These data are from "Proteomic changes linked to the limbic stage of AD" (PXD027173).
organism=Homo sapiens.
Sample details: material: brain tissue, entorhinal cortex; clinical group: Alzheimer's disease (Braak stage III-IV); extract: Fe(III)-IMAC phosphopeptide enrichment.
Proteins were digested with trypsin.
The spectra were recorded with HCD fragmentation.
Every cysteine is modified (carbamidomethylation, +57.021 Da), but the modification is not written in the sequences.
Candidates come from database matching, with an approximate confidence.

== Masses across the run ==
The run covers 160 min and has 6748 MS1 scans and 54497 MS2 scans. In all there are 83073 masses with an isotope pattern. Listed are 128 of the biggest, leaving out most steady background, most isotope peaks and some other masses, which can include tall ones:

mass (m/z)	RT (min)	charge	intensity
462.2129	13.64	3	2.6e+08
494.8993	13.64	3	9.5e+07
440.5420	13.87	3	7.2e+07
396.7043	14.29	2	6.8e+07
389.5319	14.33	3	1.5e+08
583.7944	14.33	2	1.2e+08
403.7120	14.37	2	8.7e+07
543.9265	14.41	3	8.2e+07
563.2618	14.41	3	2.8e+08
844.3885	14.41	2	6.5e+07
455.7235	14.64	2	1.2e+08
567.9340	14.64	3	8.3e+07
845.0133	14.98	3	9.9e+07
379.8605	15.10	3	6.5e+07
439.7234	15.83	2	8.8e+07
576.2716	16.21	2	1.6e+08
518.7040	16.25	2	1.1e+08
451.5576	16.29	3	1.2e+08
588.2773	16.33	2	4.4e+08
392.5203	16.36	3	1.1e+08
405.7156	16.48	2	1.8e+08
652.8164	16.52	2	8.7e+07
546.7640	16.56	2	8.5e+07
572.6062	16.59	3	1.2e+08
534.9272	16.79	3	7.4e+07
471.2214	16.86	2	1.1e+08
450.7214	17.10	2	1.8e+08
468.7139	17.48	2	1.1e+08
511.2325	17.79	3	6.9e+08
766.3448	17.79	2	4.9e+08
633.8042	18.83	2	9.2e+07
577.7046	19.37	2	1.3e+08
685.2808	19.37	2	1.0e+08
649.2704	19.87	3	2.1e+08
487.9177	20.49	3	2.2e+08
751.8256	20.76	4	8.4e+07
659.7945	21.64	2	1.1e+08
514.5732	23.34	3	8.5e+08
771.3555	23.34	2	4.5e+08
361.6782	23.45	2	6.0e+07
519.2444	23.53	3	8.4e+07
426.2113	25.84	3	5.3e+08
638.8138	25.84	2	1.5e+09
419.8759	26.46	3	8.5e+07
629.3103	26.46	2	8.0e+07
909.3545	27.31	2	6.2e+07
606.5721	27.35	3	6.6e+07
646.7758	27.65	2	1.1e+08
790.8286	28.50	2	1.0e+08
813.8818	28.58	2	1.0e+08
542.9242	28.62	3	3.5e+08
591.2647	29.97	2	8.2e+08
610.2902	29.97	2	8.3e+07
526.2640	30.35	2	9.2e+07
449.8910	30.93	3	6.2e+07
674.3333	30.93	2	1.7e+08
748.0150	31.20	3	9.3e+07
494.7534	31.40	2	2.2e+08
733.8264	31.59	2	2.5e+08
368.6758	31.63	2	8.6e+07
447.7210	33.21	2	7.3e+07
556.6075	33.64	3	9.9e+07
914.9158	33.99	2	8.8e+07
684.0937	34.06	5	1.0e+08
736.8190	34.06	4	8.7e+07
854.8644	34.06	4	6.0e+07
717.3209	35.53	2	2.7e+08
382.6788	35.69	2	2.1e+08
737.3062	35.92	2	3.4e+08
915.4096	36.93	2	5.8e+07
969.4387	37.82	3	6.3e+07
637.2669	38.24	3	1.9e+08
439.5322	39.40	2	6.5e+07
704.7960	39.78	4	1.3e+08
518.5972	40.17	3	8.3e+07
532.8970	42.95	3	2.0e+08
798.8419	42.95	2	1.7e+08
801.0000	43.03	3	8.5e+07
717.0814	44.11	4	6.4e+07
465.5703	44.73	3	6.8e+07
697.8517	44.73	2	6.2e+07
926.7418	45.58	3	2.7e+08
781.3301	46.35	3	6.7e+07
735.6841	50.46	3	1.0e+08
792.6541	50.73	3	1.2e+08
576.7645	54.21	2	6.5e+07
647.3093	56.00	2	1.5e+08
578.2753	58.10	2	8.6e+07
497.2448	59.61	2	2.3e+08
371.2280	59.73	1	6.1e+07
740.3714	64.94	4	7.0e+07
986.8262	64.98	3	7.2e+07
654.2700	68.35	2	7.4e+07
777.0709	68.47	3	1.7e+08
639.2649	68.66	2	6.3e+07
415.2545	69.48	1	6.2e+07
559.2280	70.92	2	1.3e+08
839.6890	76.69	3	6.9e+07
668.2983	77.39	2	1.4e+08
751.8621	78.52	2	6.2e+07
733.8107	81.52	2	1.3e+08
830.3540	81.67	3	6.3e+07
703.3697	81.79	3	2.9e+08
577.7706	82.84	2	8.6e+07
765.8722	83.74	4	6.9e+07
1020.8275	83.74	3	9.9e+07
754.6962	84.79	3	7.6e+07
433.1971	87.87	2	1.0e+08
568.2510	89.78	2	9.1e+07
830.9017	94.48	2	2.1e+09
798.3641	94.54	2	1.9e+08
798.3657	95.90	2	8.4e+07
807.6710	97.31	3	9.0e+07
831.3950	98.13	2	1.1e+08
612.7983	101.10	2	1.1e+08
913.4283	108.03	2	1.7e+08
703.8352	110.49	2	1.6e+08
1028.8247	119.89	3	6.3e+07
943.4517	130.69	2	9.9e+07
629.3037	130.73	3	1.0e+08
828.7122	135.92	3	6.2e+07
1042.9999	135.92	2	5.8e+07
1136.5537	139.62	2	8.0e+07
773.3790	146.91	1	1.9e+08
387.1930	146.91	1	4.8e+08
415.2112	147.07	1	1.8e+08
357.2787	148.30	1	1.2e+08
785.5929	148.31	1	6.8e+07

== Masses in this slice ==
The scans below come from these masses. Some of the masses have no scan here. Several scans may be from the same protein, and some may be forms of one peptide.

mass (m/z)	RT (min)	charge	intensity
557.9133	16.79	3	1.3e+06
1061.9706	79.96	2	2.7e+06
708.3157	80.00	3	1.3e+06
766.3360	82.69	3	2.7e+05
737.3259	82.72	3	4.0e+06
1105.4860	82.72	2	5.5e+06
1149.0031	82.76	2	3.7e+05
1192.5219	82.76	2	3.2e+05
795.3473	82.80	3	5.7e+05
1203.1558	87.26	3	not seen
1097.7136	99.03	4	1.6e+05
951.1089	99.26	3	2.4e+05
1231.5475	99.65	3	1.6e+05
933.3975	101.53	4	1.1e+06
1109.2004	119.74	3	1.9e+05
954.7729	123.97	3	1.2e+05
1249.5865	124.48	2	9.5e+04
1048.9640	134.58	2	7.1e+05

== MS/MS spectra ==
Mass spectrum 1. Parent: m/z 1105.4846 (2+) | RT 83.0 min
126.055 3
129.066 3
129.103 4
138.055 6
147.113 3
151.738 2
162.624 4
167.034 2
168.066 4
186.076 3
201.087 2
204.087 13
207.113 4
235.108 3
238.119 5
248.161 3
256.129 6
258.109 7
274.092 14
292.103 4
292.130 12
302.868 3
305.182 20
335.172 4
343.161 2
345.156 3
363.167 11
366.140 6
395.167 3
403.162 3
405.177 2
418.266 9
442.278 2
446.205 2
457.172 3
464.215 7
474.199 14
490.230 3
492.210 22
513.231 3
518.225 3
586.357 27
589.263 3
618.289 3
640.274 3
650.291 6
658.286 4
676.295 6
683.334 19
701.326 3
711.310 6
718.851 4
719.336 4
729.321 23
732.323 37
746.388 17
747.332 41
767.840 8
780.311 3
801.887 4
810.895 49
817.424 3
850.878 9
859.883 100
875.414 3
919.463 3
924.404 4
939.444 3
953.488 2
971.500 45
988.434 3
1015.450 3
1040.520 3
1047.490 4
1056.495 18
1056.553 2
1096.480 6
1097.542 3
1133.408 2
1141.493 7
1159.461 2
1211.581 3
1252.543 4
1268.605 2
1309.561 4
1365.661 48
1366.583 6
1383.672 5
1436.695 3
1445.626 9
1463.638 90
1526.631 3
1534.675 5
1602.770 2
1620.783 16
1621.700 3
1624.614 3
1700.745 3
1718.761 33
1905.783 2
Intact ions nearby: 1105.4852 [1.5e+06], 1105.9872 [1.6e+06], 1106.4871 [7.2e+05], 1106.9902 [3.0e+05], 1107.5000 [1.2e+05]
Peptide call: SFGAEPSAPGGGGS(+79.97)PGACPALGTK
Confidence in the match: high
From: Reticulon-3 (RTN3, O95197)
What each peak is: 129.066 is GA internal, 129.103 is y1-H2O, 147.113 is y1, 201.087 is AE internal, 207.113 is a2, 235.108 is b2, 238.119 is PSA-H2O internal, 248.161 is y2, 256.129 is PSA internal, 258.109 is GAE internal, 292.130 is b3, 305.182 is y3, 335.172 is a4, 345.156 is b4-H2O, 363.167 is b4, 405.177 is FGAE internal, 418.266 is y4, 464.215 is a5, 474.199 is b5-H2O, 492.210 is b5, 586.357 is y6, 589.263 is b6, 658.286 is b7-H2O, 676.295 is b7, 683.334 is y16-H3PO4++, 718.851 is y17-H3PO4++, 719.336 is a8, 729.321 is b8-H2O, 732.323 is y16++, 746.388 is y7, 747.332 is b8, 767.840 is y17++, 810.895 is y19-H3PO4++, 817.424 is y8, 850.878 is y19-H2O++, 859.883 is y19++, 875.414 is y20-H3PO4++, 924.404 is y20++, 939.444 is y22-H3PO4++, 953.488 is y10-H2O, 971.500 is y10, 988.434 is y22++, 1015.450 is b12, 1040.520 is y11-H3PO4, 1056.495 is precursor-H3PO4++, 1096.480 is precursor-H2O++, 1097.542 is y12-H3PO4, 1141.493 is b14-H3PO4, 1211.581 is y14-H3PO4, 1252.543 is y13, 1268.605 is y15-H3PO4, 1309.561 is y14, 1365.661 is y16-H3PO4, 1366.583 is y15, 1436.695 is y17-H3PO4, 1445.626 is y16-H2O, 1463.638 is y16, 1526.631 is b18-H3PO4, 1534.675 is y17, 1620.783 is y19-H3PO4, 1621.700 is y18, 1624.614 is b18, 1700.745 is y19-H2O, 1718.761 is y19, 1905.783 is b21

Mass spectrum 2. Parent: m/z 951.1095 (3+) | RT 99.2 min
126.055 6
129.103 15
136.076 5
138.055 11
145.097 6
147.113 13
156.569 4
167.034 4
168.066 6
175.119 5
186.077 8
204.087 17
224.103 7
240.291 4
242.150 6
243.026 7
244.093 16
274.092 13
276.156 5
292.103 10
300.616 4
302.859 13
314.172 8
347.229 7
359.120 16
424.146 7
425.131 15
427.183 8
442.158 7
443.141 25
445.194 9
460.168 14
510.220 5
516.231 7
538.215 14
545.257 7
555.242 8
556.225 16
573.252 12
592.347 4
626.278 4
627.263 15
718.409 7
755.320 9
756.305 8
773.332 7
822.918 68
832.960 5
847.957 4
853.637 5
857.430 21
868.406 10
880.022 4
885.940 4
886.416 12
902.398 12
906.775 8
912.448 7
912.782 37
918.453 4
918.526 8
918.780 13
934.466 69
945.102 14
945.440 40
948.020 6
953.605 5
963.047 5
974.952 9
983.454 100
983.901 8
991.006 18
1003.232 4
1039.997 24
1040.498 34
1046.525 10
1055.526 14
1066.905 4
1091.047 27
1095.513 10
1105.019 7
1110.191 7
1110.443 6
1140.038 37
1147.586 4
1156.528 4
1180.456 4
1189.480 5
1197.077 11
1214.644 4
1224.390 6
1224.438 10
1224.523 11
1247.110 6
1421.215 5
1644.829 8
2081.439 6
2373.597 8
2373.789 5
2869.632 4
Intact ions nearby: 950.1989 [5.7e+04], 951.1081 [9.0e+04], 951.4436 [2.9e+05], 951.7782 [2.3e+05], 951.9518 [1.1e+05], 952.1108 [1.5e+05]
Peptide call: QDDTLAELPGS(+79.97)PPEKCDSLGSGVATVK
Confidence in the match: high
From: Reticulon-3 (RTN3, O95197)
What each peak is: 129.103 is y1-H2O, 147.113 is y1, 244.093 is b2, 314.172 is LAE internal, 347.229 is y3, 359.120 is b3, 442.158 is b4-H2O, 443.141 is b4-NH3, 445.194 is DDTL internal, 460.168 is b4, 545.257 is a5, 555.242 is b5-H2O, 556.225 is b5-NH3, 573.252 is b5, 626.278 is b6-H2O, 627.263 is b6-NH3, 718.409 is y8, 755.320 is b7-H2O, 756.305 is b7-NH3, 773.332 is b7, 822.918 is y16++, 857.430 is y17-H3PO4++, 868.406 is b8-H2O, 885.940 is y18-H3PO4++, 886.416 is b8, 918.453 is precursor-H3PO4+++, 918.526 is y10, 918.780 is precursor-H3PO4+++ iso1, 934.466 is y19-H3PO4++, 945.102 is precursor-H2O+++, 945.440 is precursor-NH3+++, 991.006 is y20-H3PO4++, 1039.997 is y20++, 1040.498 is b10, 1055.526 is y21-H3PO4++, 1091.047 is y22-H3PO4++, 1095.513 is y21-H2O++, 1140.038 is y22++, 1147.586 is y23-H3PO4++, 1189.480 is b11-H2O, 1247.110 is y24++, 1644.829 is y16

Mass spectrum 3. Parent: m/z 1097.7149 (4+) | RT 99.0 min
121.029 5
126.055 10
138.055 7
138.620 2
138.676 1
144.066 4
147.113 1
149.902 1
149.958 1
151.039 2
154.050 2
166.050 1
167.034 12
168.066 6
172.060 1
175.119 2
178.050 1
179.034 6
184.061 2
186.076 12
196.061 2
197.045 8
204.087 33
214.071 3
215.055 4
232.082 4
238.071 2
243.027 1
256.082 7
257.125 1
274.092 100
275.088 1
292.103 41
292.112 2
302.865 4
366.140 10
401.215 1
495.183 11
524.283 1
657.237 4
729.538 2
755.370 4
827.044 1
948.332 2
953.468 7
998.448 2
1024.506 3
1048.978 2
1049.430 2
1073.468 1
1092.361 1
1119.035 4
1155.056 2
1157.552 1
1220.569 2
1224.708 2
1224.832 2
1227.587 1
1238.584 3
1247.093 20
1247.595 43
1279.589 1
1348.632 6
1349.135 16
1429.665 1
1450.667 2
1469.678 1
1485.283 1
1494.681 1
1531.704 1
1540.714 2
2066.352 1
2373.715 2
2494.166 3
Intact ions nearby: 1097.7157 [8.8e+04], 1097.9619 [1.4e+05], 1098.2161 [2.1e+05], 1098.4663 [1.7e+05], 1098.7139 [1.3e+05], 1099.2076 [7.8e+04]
Peptide call: unknown

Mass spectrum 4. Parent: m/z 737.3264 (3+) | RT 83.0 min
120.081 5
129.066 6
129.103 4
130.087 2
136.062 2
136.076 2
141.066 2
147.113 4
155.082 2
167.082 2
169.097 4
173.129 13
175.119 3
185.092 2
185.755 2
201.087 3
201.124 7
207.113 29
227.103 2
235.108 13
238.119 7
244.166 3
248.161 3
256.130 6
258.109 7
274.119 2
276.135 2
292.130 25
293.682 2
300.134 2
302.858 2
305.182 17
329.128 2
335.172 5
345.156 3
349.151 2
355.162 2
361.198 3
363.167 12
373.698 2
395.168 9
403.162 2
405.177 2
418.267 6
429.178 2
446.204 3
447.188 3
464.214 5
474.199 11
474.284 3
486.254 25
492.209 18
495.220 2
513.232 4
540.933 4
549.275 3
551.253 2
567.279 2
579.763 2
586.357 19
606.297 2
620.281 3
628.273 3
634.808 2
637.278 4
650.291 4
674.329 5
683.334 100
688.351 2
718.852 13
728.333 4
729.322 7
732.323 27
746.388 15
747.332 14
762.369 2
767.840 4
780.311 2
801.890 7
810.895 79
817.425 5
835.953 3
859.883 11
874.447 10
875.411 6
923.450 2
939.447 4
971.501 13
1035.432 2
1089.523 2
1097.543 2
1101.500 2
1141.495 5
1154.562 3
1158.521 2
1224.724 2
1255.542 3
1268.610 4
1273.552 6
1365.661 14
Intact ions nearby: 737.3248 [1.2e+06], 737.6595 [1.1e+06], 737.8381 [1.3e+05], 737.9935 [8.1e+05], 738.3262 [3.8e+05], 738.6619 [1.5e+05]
Same neutral mass as scan 1, at another charge and at about the same time. Shared peaks include scan 1's y4, y6, y7, y8, y10, y16++, y17++ and y19++.
Peptide call: SFGAEPSAPGGGGS(+79.97)PGACPALGTK
Confidence in the match: high
From: Reticulon-3 (RTN3, O95197)
What each peak is: 120.081 is immonium F, 129.066 is GA internal, 129.103 is y1-H2O, 130.087 is y1-NH3, 147.113 is y1, 155.082 is PG internal, 167.082 is PS-H2O internal, 169.097 is AP internal, 185.092 is PS internal, 201.087 is AE internal, 201.124 is y4-NH3++, 207.113 is a2, 227.103 is EP internal, 235.108 is b2, 238.119 is PSA-H2O internal, 248.161 is y2, 256.130 is PSA internal, 258.109 is GAE internal, 274.119 is b3-H2O, 276.135 is FGA internal, 292.130 is b3, 293.682 is y6++, 305.182 is y3, 329.128 is ACP internal, 335.172 is a4, 345.156 is b4-H2O, 355.162 is GAEP internal, 363.167 is b4, 373.698 is y7++, 405.177 is FGAE internal, 418.267 is y4, 464.214 is a5, 474.199 is b5-H2O, 486.254 is y10++, 492.209 is b5, 549.275 is y12-H3PO4++, 586.357 is y6, 606.297 is y14-H3PO4++, 634.808 is y15-H3PO4++, 683.334 is y16-H3PO4++, 718.852 is y17-H3PO4++, 729.322 is b8-H2O, 732.323 is y16++, 746.388 is y7, 747.332 is b8, 762.369 is y18-H3PO4++, 767.840 is y17++, 810.895 is y19-H3PO4++, 817.425 is y8, 859.883 is y19++, 874.447 is y9, 875.411 is y20-H3PO4++, 939.447 is y22-H3PO4++, 971.501 is y10, 1097.543 is y12-H3PO4, 1141.495 is b14-H3PO4, 1154.562 is y13-H3PO4, 1268.610 is y15-H3PO4, 1365.661 is y16-H3PO4

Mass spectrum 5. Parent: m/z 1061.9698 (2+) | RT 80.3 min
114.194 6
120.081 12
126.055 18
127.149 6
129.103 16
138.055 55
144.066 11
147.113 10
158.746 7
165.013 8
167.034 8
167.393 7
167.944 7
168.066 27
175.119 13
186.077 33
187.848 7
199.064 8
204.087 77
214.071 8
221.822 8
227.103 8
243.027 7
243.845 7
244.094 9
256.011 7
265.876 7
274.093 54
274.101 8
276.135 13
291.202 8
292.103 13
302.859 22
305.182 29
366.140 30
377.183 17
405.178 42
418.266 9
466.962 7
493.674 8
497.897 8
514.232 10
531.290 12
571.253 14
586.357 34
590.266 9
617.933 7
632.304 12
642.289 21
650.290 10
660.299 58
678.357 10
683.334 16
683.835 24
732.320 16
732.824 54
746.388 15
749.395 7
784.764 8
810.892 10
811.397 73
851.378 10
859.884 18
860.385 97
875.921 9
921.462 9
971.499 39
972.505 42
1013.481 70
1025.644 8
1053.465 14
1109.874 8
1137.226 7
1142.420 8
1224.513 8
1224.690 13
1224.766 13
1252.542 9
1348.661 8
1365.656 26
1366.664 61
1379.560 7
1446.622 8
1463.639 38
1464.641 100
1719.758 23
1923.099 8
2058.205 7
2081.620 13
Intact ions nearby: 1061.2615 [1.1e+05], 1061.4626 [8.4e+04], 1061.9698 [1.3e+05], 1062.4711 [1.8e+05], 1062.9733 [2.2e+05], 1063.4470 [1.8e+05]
Against scan 1, the neutral mass is about 87.03 Da lighter. Shared peaks include scan 1's y4, y6, y7, y10, y13, y16, y16++ and y19++. Moved by the same mass: that scan's b4 to 276.135 (b3 here), b5 to 405.178 (b4 here), b8 to 660.299 (b7 here).
Peptide call: FGAEPSAPGGGGS(+79.97)PGACPALGTK
Confidence in the match: fairly high
From: Reticulon-3 (RTN3, O95197)
What each peak is: 120.081 is immonium F, 129.103 is y1-H2O, 147.113 is y1, 276.135 is b3, 305.182 is y3, 377.183 is a4, 405.178 is b4, 418.266 is y4, 571.253 is b6-H2O, 586.357 is y6, 632.304 is a7, 642.289 is b7-H2O, 660.299 is b7, 683.334 is y16-H3PO4++, 683.835 is y16-H3PO4++ iso1, 732.320 is y16++, 746.388 is y7, 810.892 is y19-H3PO4++, 851.378 is y19-NH3++, 859.884 is y19++, 971.499 is y10, 972.505 is y10 iso1, 1053.465 is precursor-NH3++, 1252.542 is y13, 1365.656 is y16-H3PO4, 1446.622 is y16-NH3, 1463.639 is y16

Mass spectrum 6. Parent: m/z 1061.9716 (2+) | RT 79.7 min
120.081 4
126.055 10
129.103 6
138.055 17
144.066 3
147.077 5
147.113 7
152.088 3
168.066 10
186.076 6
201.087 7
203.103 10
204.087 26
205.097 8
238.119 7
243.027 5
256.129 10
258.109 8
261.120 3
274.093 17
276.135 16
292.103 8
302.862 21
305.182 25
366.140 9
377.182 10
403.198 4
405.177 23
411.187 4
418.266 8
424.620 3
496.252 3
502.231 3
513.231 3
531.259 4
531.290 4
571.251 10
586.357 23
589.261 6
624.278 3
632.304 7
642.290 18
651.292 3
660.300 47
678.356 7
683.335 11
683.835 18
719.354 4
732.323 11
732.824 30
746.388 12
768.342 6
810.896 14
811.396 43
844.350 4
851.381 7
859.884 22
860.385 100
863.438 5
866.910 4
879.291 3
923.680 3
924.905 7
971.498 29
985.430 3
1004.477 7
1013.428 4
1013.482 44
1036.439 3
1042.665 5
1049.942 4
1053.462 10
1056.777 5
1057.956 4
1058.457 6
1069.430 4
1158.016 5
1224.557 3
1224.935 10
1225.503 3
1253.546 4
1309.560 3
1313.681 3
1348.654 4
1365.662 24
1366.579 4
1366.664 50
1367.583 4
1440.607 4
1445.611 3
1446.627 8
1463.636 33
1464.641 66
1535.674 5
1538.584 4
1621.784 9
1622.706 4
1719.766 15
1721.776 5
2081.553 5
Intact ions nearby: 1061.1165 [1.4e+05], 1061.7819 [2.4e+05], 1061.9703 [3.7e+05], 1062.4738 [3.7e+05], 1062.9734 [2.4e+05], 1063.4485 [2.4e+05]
The same precursor as scan 5. Shared peaks include that scan's y3, y4, y6, y7, y10, y16, y16++ and y19++.
Peptide call: FGAEPSAPGGGGS(+79.97)PGACPALGTK
Confidence in the match: high
From: Reticulon-3 (RTN3, O95197)
What each peak is: 120.081 is immonium F, 129.103 is y1-H2O, 147.113 is y1, 205.097 is b2, 238.119 is PSA-H2O internal, 256.129 is PSA internal, 258.109 is GAE internal, 276.135 is b3, 305.182 is y3, 377.182 is a4, 405.177 is b4, 418.266 is y4, 502.231 is b5, 571.251 is b6-H2O, 586.357 is y6, 589.261 is b6, 632.304 is a7, 642.290 is b7-H2O, 660.300 is b7, 683.335 is y16-H3PO4++, 732.323 is y16++, 746.388 is y7, 810.896 is y19-H3PO4++, 859.884 is y19++, 971.498 is y10, 985.430 is b12, 1053.462 is precursor-NH3++, 1309.560 is y14, 1365.662 is y16-H3PO4, 1366.579 is y15, 1367.583 is y15 iso1, 1463.636 is y16

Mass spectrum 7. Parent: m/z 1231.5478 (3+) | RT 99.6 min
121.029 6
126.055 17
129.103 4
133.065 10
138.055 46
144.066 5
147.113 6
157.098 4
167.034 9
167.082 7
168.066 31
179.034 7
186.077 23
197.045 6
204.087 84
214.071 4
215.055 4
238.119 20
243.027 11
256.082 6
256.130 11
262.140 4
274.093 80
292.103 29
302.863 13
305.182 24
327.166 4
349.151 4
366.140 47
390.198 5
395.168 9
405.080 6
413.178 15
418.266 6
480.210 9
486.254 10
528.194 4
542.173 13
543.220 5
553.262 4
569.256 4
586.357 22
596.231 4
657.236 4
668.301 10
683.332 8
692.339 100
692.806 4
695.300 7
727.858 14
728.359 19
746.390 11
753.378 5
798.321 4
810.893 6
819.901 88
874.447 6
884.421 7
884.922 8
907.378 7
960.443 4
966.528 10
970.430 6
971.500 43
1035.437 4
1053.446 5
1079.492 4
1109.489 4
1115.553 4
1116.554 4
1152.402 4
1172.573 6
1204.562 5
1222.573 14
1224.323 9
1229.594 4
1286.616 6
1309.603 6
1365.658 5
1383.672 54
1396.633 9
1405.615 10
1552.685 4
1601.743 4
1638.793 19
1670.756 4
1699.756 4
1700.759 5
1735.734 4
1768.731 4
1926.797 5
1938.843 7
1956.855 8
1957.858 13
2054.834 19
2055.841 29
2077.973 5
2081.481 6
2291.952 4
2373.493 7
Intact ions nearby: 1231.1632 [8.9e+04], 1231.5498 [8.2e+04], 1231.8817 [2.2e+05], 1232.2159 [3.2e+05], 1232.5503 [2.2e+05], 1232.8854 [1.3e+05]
Relative to scan 4, the neutral mass is about 1482.66 Da heavier. The peaks in common include scan 4's y1, y3, y4, y6, y7, y9, y10 and y10++.
Peptide call: (+42.01)-AEPSAATQSHSISSS(+79.97)SFGAEPSAPGGGGSPGACPALGTK
Confidence in the match: low
Alternatives: (+42.01)-AEPSAATQSHSISSSS(+79.97)FGAEPSAPGGGGSPGACPALGTK (low); (+42.01)-AEPSAATQSHSISS(+79.97)SSFGAEPSAPGGGGSPGACPALGTK (very low)
The peaks do not settle the modification site.
From: Reticulon-3 (RTN3, O95197)
What each peak is (first sequence): 129.103 is y1-H2O, 147.113 is y1, 238.119 is PSA-H2O internal, 256.130 is PSA internal, 305.182 is y3, 327.166 is PSAA internal, 413.178 is PGGGGS internal, 418.266 is y4, 480.210 is b5-H2O, 486.254 is y10++, 569.256 is b6, 586.357 is y6, 683.332 is y16-H2O++, 692.339 is y16++, 727.858 is y17++, 728.359 is y17++ iso1, 746.390 is y7, 810.893 is y19-H2O++, 819.901 is y19++, 874.447 is y9, 884.421 is y20++, 884.922 is y20++ iso1, 971.500 is y10, 1109.489 is b11, 1115.553 is y12, 1116.554 is y12 iso1, 1172.573 is y13, 1204.562 is b12-H2O, 1222.573 is b12, 1229.594 is y14, 1286.616 is y15, 1309.603 is b13, 1365.658 is y16-H2O, 1383.672 is y16, 1396.633 is b14, 1552.685 is b16-H3PO4, 1638.793 is y19, 1699.756 is b17-H3PO4, 1700.759 is b17-H3PO4 iso1, 1956.855 is b20-H3PO4, 1957.858 is b20-H3PO4 iso1, 2054.834 is b20, 2055.841 is b20 iso1, 2291.952 is b23-H2O

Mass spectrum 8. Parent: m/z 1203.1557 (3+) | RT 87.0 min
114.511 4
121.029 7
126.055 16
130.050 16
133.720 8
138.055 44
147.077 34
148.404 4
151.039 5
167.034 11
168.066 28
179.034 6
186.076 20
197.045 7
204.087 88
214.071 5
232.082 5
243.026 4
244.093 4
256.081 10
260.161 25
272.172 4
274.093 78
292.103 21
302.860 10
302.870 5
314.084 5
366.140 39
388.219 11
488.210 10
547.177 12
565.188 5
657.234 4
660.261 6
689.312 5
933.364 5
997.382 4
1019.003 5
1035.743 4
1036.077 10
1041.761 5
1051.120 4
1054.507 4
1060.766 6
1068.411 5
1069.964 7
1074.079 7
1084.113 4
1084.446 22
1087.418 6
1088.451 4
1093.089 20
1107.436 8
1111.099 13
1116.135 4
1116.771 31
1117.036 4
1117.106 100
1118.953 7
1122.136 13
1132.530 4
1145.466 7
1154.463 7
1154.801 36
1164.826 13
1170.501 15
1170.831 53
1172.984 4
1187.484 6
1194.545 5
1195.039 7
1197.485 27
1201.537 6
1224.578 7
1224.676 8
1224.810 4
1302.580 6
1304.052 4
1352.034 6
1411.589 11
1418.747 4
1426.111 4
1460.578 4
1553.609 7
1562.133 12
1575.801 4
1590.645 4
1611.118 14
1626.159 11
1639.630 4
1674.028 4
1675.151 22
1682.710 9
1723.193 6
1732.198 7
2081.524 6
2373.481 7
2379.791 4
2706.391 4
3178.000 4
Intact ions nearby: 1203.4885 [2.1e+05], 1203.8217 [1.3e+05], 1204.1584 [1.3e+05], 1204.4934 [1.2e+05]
Peptide call: TRDDGDEEGLLTHS(+79.97)EEELEHSQDTDADDGALQ
Confidence in the match: medium
Alternatives: TRDDGDEEGLLTHSEEELEHS(+79.97)QDTDADDGALQ (very low)
The peaks do not settle the modification site.
From: RNA-binding protein Raly (RALY, Q9UKM9)
What each peak is (first sequence): 130.050 is y1-NH3, 147.077 is y1, 260.161 is y2, 388.219 is y4, 488.210 is b4, 660.261 is b6, 689.312 is y7, 997.382 is b17++, 1088.451 is b10, 1170.501 is precursor-H3PO4+++, 1170.831 is precursor-H3PO4+++ iso1, 1197.485 is precursor-NH3+++, 1201.537 is b11, 1302.580 is b12, 1352.034 is b23++

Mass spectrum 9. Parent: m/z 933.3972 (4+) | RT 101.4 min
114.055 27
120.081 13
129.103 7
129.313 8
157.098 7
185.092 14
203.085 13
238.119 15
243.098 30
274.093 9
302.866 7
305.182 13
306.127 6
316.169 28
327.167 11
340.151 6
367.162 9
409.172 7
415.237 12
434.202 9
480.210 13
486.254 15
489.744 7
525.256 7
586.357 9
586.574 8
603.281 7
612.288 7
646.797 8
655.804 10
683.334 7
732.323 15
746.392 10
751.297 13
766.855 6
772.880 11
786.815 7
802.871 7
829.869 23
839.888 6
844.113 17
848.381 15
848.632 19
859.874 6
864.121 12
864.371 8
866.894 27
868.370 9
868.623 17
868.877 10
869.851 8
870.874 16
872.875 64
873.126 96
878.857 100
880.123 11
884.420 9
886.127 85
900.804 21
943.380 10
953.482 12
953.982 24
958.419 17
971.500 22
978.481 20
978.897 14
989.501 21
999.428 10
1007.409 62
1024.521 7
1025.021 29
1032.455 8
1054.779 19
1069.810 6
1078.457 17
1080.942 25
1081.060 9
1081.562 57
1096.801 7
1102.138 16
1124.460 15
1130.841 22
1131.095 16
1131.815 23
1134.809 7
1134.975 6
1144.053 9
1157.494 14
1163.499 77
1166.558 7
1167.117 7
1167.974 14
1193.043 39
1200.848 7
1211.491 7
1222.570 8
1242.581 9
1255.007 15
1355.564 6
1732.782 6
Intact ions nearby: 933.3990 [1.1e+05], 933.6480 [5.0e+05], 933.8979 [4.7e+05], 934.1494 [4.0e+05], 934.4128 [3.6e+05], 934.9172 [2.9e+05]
Peptide call: AEPSAATQSHSISSSSFGAEPS(+79.97)APGGGGS(+79.97)PGACPALGTK
Confidence in the match: very low
Alternatives: AEPS(+79.97)AATQSHSISSSSFGAEPSAPGGGGS(+79.97)PGACPALGTK (very low); AEPSAAT(+79.97)QSHSISSSSFGAEPSAPGGGGS(+79.97)PGACPALGTK (very low); AEPSAATQSHS(+79.97)ISSSSFGAEPSAPGGGGS(+79.97)PGACPALGTK (very low)
The peaks do not settle the modification site.
From: Reticulon-3 (RTN3, O95197), if the peptide is right
What each peak is (first sequence): 120.081 is immonium F, 129.103 is y1-H2O, 305.182 is y3, 367.162 is b4-H2O, 486.254 is y10++, 586.357 is y6, 683.334 is y16-H3PO4++, 732.323 is y16++, 746.392 is y7, 829.869 is b17-NH3++, 866.894 is b18++, 953.482 is y10-H2O, 958.419 is b20-NH3++, 971.500 is y10, 1732.782 is b18

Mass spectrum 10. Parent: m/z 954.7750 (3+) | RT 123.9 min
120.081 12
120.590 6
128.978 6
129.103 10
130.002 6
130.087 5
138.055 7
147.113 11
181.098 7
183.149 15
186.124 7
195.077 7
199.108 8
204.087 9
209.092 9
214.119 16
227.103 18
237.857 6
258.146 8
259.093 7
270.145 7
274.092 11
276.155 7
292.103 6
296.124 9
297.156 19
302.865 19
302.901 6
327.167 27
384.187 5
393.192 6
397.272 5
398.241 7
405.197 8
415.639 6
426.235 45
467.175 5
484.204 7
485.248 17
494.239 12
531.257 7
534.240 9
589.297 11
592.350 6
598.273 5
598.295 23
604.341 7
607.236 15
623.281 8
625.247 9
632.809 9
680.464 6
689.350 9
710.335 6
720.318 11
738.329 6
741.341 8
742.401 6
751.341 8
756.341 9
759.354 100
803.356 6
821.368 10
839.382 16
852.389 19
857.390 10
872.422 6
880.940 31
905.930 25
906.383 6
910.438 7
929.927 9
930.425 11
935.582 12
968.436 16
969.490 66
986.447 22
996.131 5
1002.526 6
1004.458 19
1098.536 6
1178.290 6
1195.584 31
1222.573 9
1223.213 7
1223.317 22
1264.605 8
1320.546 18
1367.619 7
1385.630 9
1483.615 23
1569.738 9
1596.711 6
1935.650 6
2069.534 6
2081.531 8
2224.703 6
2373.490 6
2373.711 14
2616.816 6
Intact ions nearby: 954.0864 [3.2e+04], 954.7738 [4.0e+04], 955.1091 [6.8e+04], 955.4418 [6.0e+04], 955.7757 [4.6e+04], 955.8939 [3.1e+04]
Peptide call: EPEEGTLTFPAQSLS(+79.97)PEPLPQEEEK
Confidence in the match: fairly high
Alternatives: EPEEGTLTFPAQS(+79.97)LSPEPLPQEEEK (very low)
The peaks do not settle the modification site.
From: Amyloid beta precursor protein binding family B member 1 (APBB1, O00213)
What each peak is (first sequence): 120.081 is immonium F, 129.103 is y1-H2O, 130.087 is y1-NH3, 147.113 is y1, 199.108 is a2, 209.092 is b2-H2O, 227.103 is b2, 258.146 is y2-H2O, 259.093 is EE internal, 276.155 is y2, 297.156 is PAQ internal, 384.187 is PAQS internal, 405.197 is y3, 467.175 is b4-H2O, 484.204 is PQEE internal, 485.248 is y8++, 534.240 is y4, 598.295 is y10++, 625.247 is b6-H2O, 632.809 is y11-H3PO4++, 689.350 is y12-H3PO4++, 741.341 is y6-H2O, 756.341 is b7, 759.354 is y6, 839.382 is b8-H2O, 857.390 is b8, 880.940 is y16-H3PO4++, 929.927 is y16++, 930.425 is y16++ iso1, 969.490 is y8, 986.447 is b9-H2O, 1004.458 is b9, 1098.536 is y9, 1195.584 is y10, 1264.605 is y11-H3PO4, 1569.738 is b15-H3PO4

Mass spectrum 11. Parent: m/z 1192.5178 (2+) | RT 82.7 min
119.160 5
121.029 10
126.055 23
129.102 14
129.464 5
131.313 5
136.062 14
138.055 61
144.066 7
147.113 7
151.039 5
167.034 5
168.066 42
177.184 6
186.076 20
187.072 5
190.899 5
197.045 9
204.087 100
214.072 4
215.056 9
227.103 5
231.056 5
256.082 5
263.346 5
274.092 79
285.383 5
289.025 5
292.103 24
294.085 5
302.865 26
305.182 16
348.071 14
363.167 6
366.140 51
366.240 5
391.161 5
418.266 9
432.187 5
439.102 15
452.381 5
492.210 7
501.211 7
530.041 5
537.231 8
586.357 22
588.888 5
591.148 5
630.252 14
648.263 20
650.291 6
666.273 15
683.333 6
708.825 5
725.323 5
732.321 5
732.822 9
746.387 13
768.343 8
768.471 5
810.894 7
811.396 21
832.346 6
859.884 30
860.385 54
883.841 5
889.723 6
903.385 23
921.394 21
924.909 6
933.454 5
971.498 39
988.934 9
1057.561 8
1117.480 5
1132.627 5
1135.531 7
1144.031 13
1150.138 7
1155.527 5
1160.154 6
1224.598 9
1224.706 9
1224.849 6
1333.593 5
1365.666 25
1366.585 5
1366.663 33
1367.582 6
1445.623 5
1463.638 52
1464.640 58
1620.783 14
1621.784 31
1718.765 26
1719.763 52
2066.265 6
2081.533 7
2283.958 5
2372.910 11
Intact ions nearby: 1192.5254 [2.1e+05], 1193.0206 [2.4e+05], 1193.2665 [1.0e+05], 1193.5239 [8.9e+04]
Compared with scan 4, the neutral mass is about 174.06 Da heavier. Recurring here: that scan's y1, y3, y4, y6, y7, y10, y16++ and y19++. Shifted by that mass: that scan's b4 to 537.231 (b6 here), b5 to 666.273 (b7 here), b8 to 921.394 (b10 here).
Peptide call: SSSFGAEPSAPGGGGS(+79.97)PGACPALGTK
Confidence in the match: fairly high
From: Reticulon-3 (RTN3, O95197)
What each peak is: 129.102 is y1-H2O, 147.113 is y1, 305.182 is y3, 363.167 is SFGA internal, 391.161 is b4-H2O, 418.266 is y4, 537.231 is b6, 586.357 is y6, 648.263 is b7-H2O, 666.273 is b7, 683.333 is y16-H3PO4++, 732.321 is y16++, 746.387 is y7, 810.894 is y19-H3PO4++, 832.346 is b9-H2O, 859.884 is y19++, 860.385 is y19++ iso1, 903.385 is b10-H2O, 921.394 is b10, 971.498 is y10, 1365.666 is y16-H3PO4, 1366.585 is y15, 1366.663 is y16-H3PO4 iso1, 1367.582 is y15 iso1, 1445.623 is y16-H2O, 1463.638 is y16, 1464.640 is y16 iso1, 1620.783 is y19-H3PO4, 1718.765 is y19, 1719.763 is y19 iso1

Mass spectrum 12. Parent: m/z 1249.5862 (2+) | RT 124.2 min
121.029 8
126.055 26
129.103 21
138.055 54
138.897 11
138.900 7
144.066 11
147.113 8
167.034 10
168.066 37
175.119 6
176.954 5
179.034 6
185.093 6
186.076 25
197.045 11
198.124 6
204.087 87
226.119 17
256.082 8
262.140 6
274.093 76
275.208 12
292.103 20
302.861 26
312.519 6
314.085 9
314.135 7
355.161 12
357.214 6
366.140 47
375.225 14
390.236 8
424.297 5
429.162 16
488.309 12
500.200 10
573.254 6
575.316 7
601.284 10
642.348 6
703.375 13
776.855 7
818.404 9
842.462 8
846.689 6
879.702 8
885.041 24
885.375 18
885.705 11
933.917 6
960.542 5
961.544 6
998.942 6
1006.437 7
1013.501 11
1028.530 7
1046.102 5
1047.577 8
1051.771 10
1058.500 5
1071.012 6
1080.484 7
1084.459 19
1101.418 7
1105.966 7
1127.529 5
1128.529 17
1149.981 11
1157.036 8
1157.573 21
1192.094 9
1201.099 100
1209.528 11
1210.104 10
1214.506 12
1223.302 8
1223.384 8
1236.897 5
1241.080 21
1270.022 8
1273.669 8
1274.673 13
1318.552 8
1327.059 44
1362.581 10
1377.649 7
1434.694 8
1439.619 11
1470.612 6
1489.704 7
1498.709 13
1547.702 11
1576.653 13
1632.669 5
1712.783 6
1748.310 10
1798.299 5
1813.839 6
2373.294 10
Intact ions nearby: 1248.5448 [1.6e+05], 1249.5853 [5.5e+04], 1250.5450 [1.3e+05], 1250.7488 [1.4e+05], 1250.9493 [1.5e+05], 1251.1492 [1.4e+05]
Peptide call: VSGDDVIEKDS(+79.97)PESPFEVIIDK
Confidence in the match: fairly high
From: Reticulon-3 (RTN3, O95197)
What each peak is: 129.103 is y1-H2O, 147.113 is y1, 226.119 is b3-H2O, 262.140 is y2, 357.214 is y3-H2O, 375.225 is y3, 488.309 is y4, 573.254 is b6, 960.542 is y8, 961.544 is y8 iso1, 1047.577 is y9, 1058.500 is b10, 1127.529 is b11-H3PO4, 1241.080 is precursor-NH3++, 1273.669 is y11

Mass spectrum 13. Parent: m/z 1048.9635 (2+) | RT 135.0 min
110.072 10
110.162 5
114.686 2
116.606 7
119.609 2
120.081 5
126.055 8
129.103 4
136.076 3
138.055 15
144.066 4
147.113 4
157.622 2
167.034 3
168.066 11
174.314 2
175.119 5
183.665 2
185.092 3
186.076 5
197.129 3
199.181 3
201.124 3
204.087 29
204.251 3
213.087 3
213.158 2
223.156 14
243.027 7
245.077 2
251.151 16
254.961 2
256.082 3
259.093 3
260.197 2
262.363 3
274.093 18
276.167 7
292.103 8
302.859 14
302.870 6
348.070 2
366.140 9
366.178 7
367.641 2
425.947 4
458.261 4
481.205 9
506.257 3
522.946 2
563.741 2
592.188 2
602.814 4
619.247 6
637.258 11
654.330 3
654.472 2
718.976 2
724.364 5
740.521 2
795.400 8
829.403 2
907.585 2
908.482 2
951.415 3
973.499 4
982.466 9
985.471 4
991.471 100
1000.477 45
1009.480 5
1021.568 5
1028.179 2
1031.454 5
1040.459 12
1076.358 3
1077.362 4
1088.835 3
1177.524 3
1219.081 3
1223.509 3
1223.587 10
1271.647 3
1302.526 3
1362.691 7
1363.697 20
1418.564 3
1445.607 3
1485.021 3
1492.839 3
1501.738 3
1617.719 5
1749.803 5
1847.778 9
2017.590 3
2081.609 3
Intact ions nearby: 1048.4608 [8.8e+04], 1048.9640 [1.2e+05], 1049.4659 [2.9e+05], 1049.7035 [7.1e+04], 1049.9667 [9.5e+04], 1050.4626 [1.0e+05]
Peptide call: HIDDSS(+79.97)PEDLIAAFTETR
Confidence in the match: medium
Alternatives: HIDDS(+79.97)SPEDLIAAFTETR (very low)
The peaks do not settle the modification site.
From: Reticulon-3 (RTN3, O95197)
What each peak is (first sequence): 110.072 is immonium H, 120.081 is immonium F, 175.119 is y1, 223.156 is a2, 251.151 is b2, 276.167 is y2, 366.178 is b3, 481.205 is b4, 506.257 is y4, 637.258 is b6-H3PO4, 724.364 is y6, 795.400 is y7, 908.482 is y8, 1021.568 is y9, 1040.459 is precursor-NH3++, 1076.358 is b9, 1077.362 is b9 iso1, 1302.526 is b11, 1362.691 is y12

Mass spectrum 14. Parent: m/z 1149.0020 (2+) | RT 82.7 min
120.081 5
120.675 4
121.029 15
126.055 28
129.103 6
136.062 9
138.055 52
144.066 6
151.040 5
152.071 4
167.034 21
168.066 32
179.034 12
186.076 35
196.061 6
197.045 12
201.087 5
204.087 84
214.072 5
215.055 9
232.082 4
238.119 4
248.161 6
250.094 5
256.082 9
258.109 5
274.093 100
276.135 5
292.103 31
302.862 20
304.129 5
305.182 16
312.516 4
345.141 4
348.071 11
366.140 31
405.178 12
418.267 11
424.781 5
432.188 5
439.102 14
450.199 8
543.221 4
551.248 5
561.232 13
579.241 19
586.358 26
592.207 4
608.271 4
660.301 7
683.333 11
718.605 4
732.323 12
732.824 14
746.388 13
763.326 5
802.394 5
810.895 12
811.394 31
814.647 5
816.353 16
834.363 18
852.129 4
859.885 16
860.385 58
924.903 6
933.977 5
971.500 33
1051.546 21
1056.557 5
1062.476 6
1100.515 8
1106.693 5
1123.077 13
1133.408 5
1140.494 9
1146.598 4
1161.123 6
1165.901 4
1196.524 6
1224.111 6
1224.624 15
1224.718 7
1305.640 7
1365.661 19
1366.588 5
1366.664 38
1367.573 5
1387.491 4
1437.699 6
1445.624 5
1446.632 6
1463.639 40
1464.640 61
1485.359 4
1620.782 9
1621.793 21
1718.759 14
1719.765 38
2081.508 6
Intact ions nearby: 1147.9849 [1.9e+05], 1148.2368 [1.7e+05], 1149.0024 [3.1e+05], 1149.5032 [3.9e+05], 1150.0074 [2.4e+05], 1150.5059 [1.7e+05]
Compared with scan 11, this peptide measures about 87.03 Da lighter. The two peak together, so the shorter may have broken off the longer in the ion source. Recurring here: that scan's y6, y7, y10, y15, y16, y16++, y19 and y19++. Moved by the same mass: that scan's b6 to 450.199 (b5 here), b7 to 579.241 (b6 here), b10 to 834.363 (b9 here).
Peptide call: SSFGAEPSAPGGGGS(+79.97)PGACPALGTK
Confidence in the match: fairly high
From: Reticulon-3 (RTN3, O95197)
What each peak is: 120.081 is immonium F, 129.103 is y1-H2O, 248.161 is y2, 258.109 is GAE internal, 276.135 is FGA internal, 304.129 is b3-H2O, 305.182 is y3, 405.178 is FGAE internal, 418.267 is y4, 432.188 is b5-H2O, 450.199 is b5, 551.248 is a6, 561.232 is b6-H2O, 579.241 is b6, 586.358 is y6, 683.333 is y16-H3PO4++, 732.323 is y16++, 732.824 is y16++ iso1, 746.388 is y7, 763.326 is b8, 810.895 is y19-H3PO4++, 816.353 is b9-H2O, 834.363 is b9, 859.885 is y19++, 971.500 is y10, 1140.494 is precursor-NH3++, 1365.661 is y16-H3PO4, 1366.588 is y15, 1445.624 is y16-H2O, 1446.632 is y16-H2O iso1, 1463.639 is y16, 1464.640 is y16 iso1, 1620.782 is y19-H3PO4, 1718.759 is y19

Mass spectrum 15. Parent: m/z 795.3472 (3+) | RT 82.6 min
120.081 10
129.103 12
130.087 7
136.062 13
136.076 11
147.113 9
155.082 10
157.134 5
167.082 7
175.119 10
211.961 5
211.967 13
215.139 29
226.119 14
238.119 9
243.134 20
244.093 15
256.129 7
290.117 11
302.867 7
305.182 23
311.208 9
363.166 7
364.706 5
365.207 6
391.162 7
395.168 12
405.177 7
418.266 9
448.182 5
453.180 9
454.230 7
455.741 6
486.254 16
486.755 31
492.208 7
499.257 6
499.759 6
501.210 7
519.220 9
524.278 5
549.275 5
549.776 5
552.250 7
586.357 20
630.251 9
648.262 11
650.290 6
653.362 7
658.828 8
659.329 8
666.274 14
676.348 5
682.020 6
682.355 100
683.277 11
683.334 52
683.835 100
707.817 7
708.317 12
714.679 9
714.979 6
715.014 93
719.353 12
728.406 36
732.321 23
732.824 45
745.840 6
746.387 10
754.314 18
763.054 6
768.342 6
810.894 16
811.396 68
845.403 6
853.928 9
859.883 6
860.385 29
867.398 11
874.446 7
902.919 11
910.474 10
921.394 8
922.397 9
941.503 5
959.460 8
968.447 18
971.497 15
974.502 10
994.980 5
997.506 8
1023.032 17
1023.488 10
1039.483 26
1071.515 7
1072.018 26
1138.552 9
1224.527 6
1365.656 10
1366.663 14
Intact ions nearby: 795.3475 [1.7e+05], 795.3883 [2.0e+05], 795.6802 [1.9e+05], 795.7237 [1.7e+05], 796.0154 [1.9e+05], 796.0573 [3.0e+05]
Same neutral mass as scan 11, in a different charge state and at about the same time. The peaks in common include scan 11's y1, y3, y4, y6, y7, y10, y16++ and y19++.
Peptide call: SSSFGAEPSAPGGGGS(+79.97)PGACPALGTK
Confidence in the match: fairly high
From: Reticulon-3 (RTN3, O95197)
What each peak is: 120.081 is immonium F, 129.103 is y1-H2O, 130.087 is y1-NH3, 147.113 is y1, 226.119 is APG internal, 238.119 is PSA-H2O internal, 244.093 is b3-H2O, 256.129 is PSA internal, 305.182 is y3, 363.166 is SFGA internal, 391.162 is b4-H2O, 405.177 is FGAE internal, 418.266 is y4, 448.182 is b5-H2O, 486.254 is y10++, 519.220 is b6-H2O, 549.275 is y12-H3PO4++, 549.776 is y12-H3PO4++ iso1, 586.357 is y6, 648.262 is b7-H2O, 666.274 is b7, 683.334 is y16-H3PO4++, 708.317 is y23+++, 732.321 is y16++, 746.387 is y7, 810.894 is y19-H3PO4++, 859.883 is y19++, 874.446 is y9, 921.394 is b10, 922.397 is b10 iso1, 971.497 is y10, 1365.656 is y16-H3PO4, 1366.663 is y16-H3PO4 iso1

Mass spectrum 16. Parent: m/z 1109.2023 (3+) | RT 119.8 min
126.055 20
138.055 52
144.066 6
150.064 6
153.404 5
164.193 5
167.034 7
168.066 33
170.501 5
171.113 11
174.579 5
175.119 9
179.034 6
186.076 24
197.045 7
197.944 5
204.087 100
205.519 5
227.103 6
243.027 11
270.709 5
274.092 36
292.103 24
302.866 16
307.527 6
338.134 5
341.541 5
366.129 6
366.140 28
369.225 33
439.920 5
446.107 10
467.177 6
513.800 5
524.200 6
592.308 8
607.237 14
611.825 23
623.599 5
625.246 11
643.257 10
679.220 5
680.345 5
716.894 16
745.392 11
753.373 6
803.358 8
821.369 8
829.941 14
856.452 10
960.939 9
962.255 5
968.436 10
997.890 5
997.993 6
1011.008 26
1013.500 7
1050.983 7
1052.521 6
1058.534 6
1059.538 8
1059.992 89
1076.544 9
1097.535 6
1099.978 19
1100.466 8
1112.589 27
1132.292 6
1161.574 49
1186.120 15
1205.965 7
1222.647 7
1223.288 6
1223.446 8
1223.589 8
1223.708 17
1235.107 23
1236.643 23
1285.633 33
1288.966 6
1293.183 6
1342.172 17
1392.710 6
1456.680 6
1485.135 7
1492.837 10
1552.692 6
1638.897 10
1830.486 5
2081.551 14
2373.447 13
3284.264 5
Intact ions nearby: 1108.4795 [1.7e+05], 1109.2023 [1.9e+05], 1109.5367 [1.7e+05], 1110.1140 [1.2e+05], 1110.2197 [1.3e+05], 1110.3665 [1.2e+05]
Against scan 10, the neutral mass is about 463.28 Da heavier. Shared peaks include scan 10's b2. Moved by the same mass, divided by the ion's charge: that scan's y6 to 1222.647 (y10 here), y8++ to 716.894 (y12++ here), y10++ to 829.941 (y14++ here), y16++ to 1161.574 (y20++ here).
Peptide call: EPEEGTLTFPAQSLS(+79.97)PEPLPQEEEKLPPR
Confidence in the match: medium
Alternatives: EPEEGTLTFPAQS(+79.97)LSPEPLPQEEEKLPPR (very low)
The peaks do not settle the modification site.
From: Amyloid beta precursor protein binding family B member 1 (APBB1, O00213)
What each peak is (first sequence): 175.119 is y1, 227.103 is b2, 338.134 is b3-H2O, 369.225 is y3, 467.177 is b4-H2O, 524.200 is b5-H2O, 611.825 is y10++, 625.246 is b6-H2O, 643.257 is b6, 716.894 is y12++, 829.941 is y14++, 1013.500 is y17++, 1076.544 is precursor-H3PO4+++, 1112.589 is y20-H3PO4++, 1161.574 is y20++, 1186.120 is y21-H3PO4++, 1222.647 is y10, 1235.107 is y21++, 1236.643 is y22-H3PO4++, 1285.633 is y22++, 1293.183 is y23-H3PO4++, 1342.172 is y23++, 1392.710 is y24++

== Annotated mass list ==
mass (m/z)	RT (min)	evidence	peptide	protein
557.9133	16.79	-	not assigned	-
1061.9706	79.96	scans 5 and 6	FGAEPSAPGGGGS(+79.97)PGACPALGTK	RTN3
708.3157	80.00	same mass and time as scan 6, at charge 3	FGAEPSAPGGGGS(+79.97)PGACPALGTK	RTN3
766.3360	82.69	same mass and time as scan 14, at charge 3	SSFGAEPSAPGGGGS(+79.97)PGACPALGTK	RTN3
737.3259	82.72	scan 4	SFGAEPSAPGGGGS(+79.97)PGACPALGTK	RTN3
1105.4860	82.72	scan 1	SFGAEPSAPGGGGS(+79.97)PGACPALGTK	RTN3
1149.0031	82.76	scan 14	SSFGAEPSAPGGGGS(+79.97)PGACPALGTK	RTN3
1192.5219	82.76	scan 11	SSSFGAEPSAPGGGGS(+79.97)PGACPALGTK	RTN3
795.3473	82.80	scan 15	SSSFGAEPSAPGGGGS(+79.97)PGACPALGTK	RTN3
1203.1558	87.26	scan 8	TRDDGDEEGLLTHS(+79.97)EEELEHSQDTDADDGALQ (site uncertain)	RALY
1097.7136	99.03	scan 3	not assigned	-
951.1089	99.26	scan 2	QDDTLAELPGS(+79.97)PPEKCDSLGSGVATVK	RTN3
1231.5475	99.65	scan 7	(+42.01)-AEPSAATQSHSISSS(+79.97)SFGAEPSAPGGGGSPGACPALGTK (site uncertain)	RTN3
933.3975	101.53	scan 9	AEPSAATQSHSISSSSFGAEPS(+79.97)APGGGGS(+79.97)PGACPALGTK (only a guess)	RTN3, if the peptide is right
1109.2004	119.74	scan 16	EPEEGTLTFPAQSLS(+79.97)PEPLPQEEEKLPPR (site uncertain)	APBB1
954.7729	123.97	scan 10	EPEEGTLTFPAQSLS(+79.97)PEPLPQEEEK (site uncertain)	APBB1
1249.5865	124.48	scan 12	VSGDDVIEKDS(+79.97)PESPFEVIIDK	RTN3
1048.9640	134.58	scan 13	HIDDSS(+79.97)PEDLIAAFTETR (site uncertain)	RTN3

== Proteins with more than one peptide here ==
- Scans 1, 2, 4, 5, 6, 7, 11, 12, 13, 14 and 15: 8 peptides of Reticulon-3 (RTN3, O95197). These scans cover residues 2-40, 233-254, 443-469 and 645-662 of its 1032 residues. Scan 9 may belong here too.
- Scans 10 and 16: 2 peptides of Amyloid beta precursor protein binding family B member 1 (APBB1, O00213). These scans cover residues 333-361 of its 710 residues.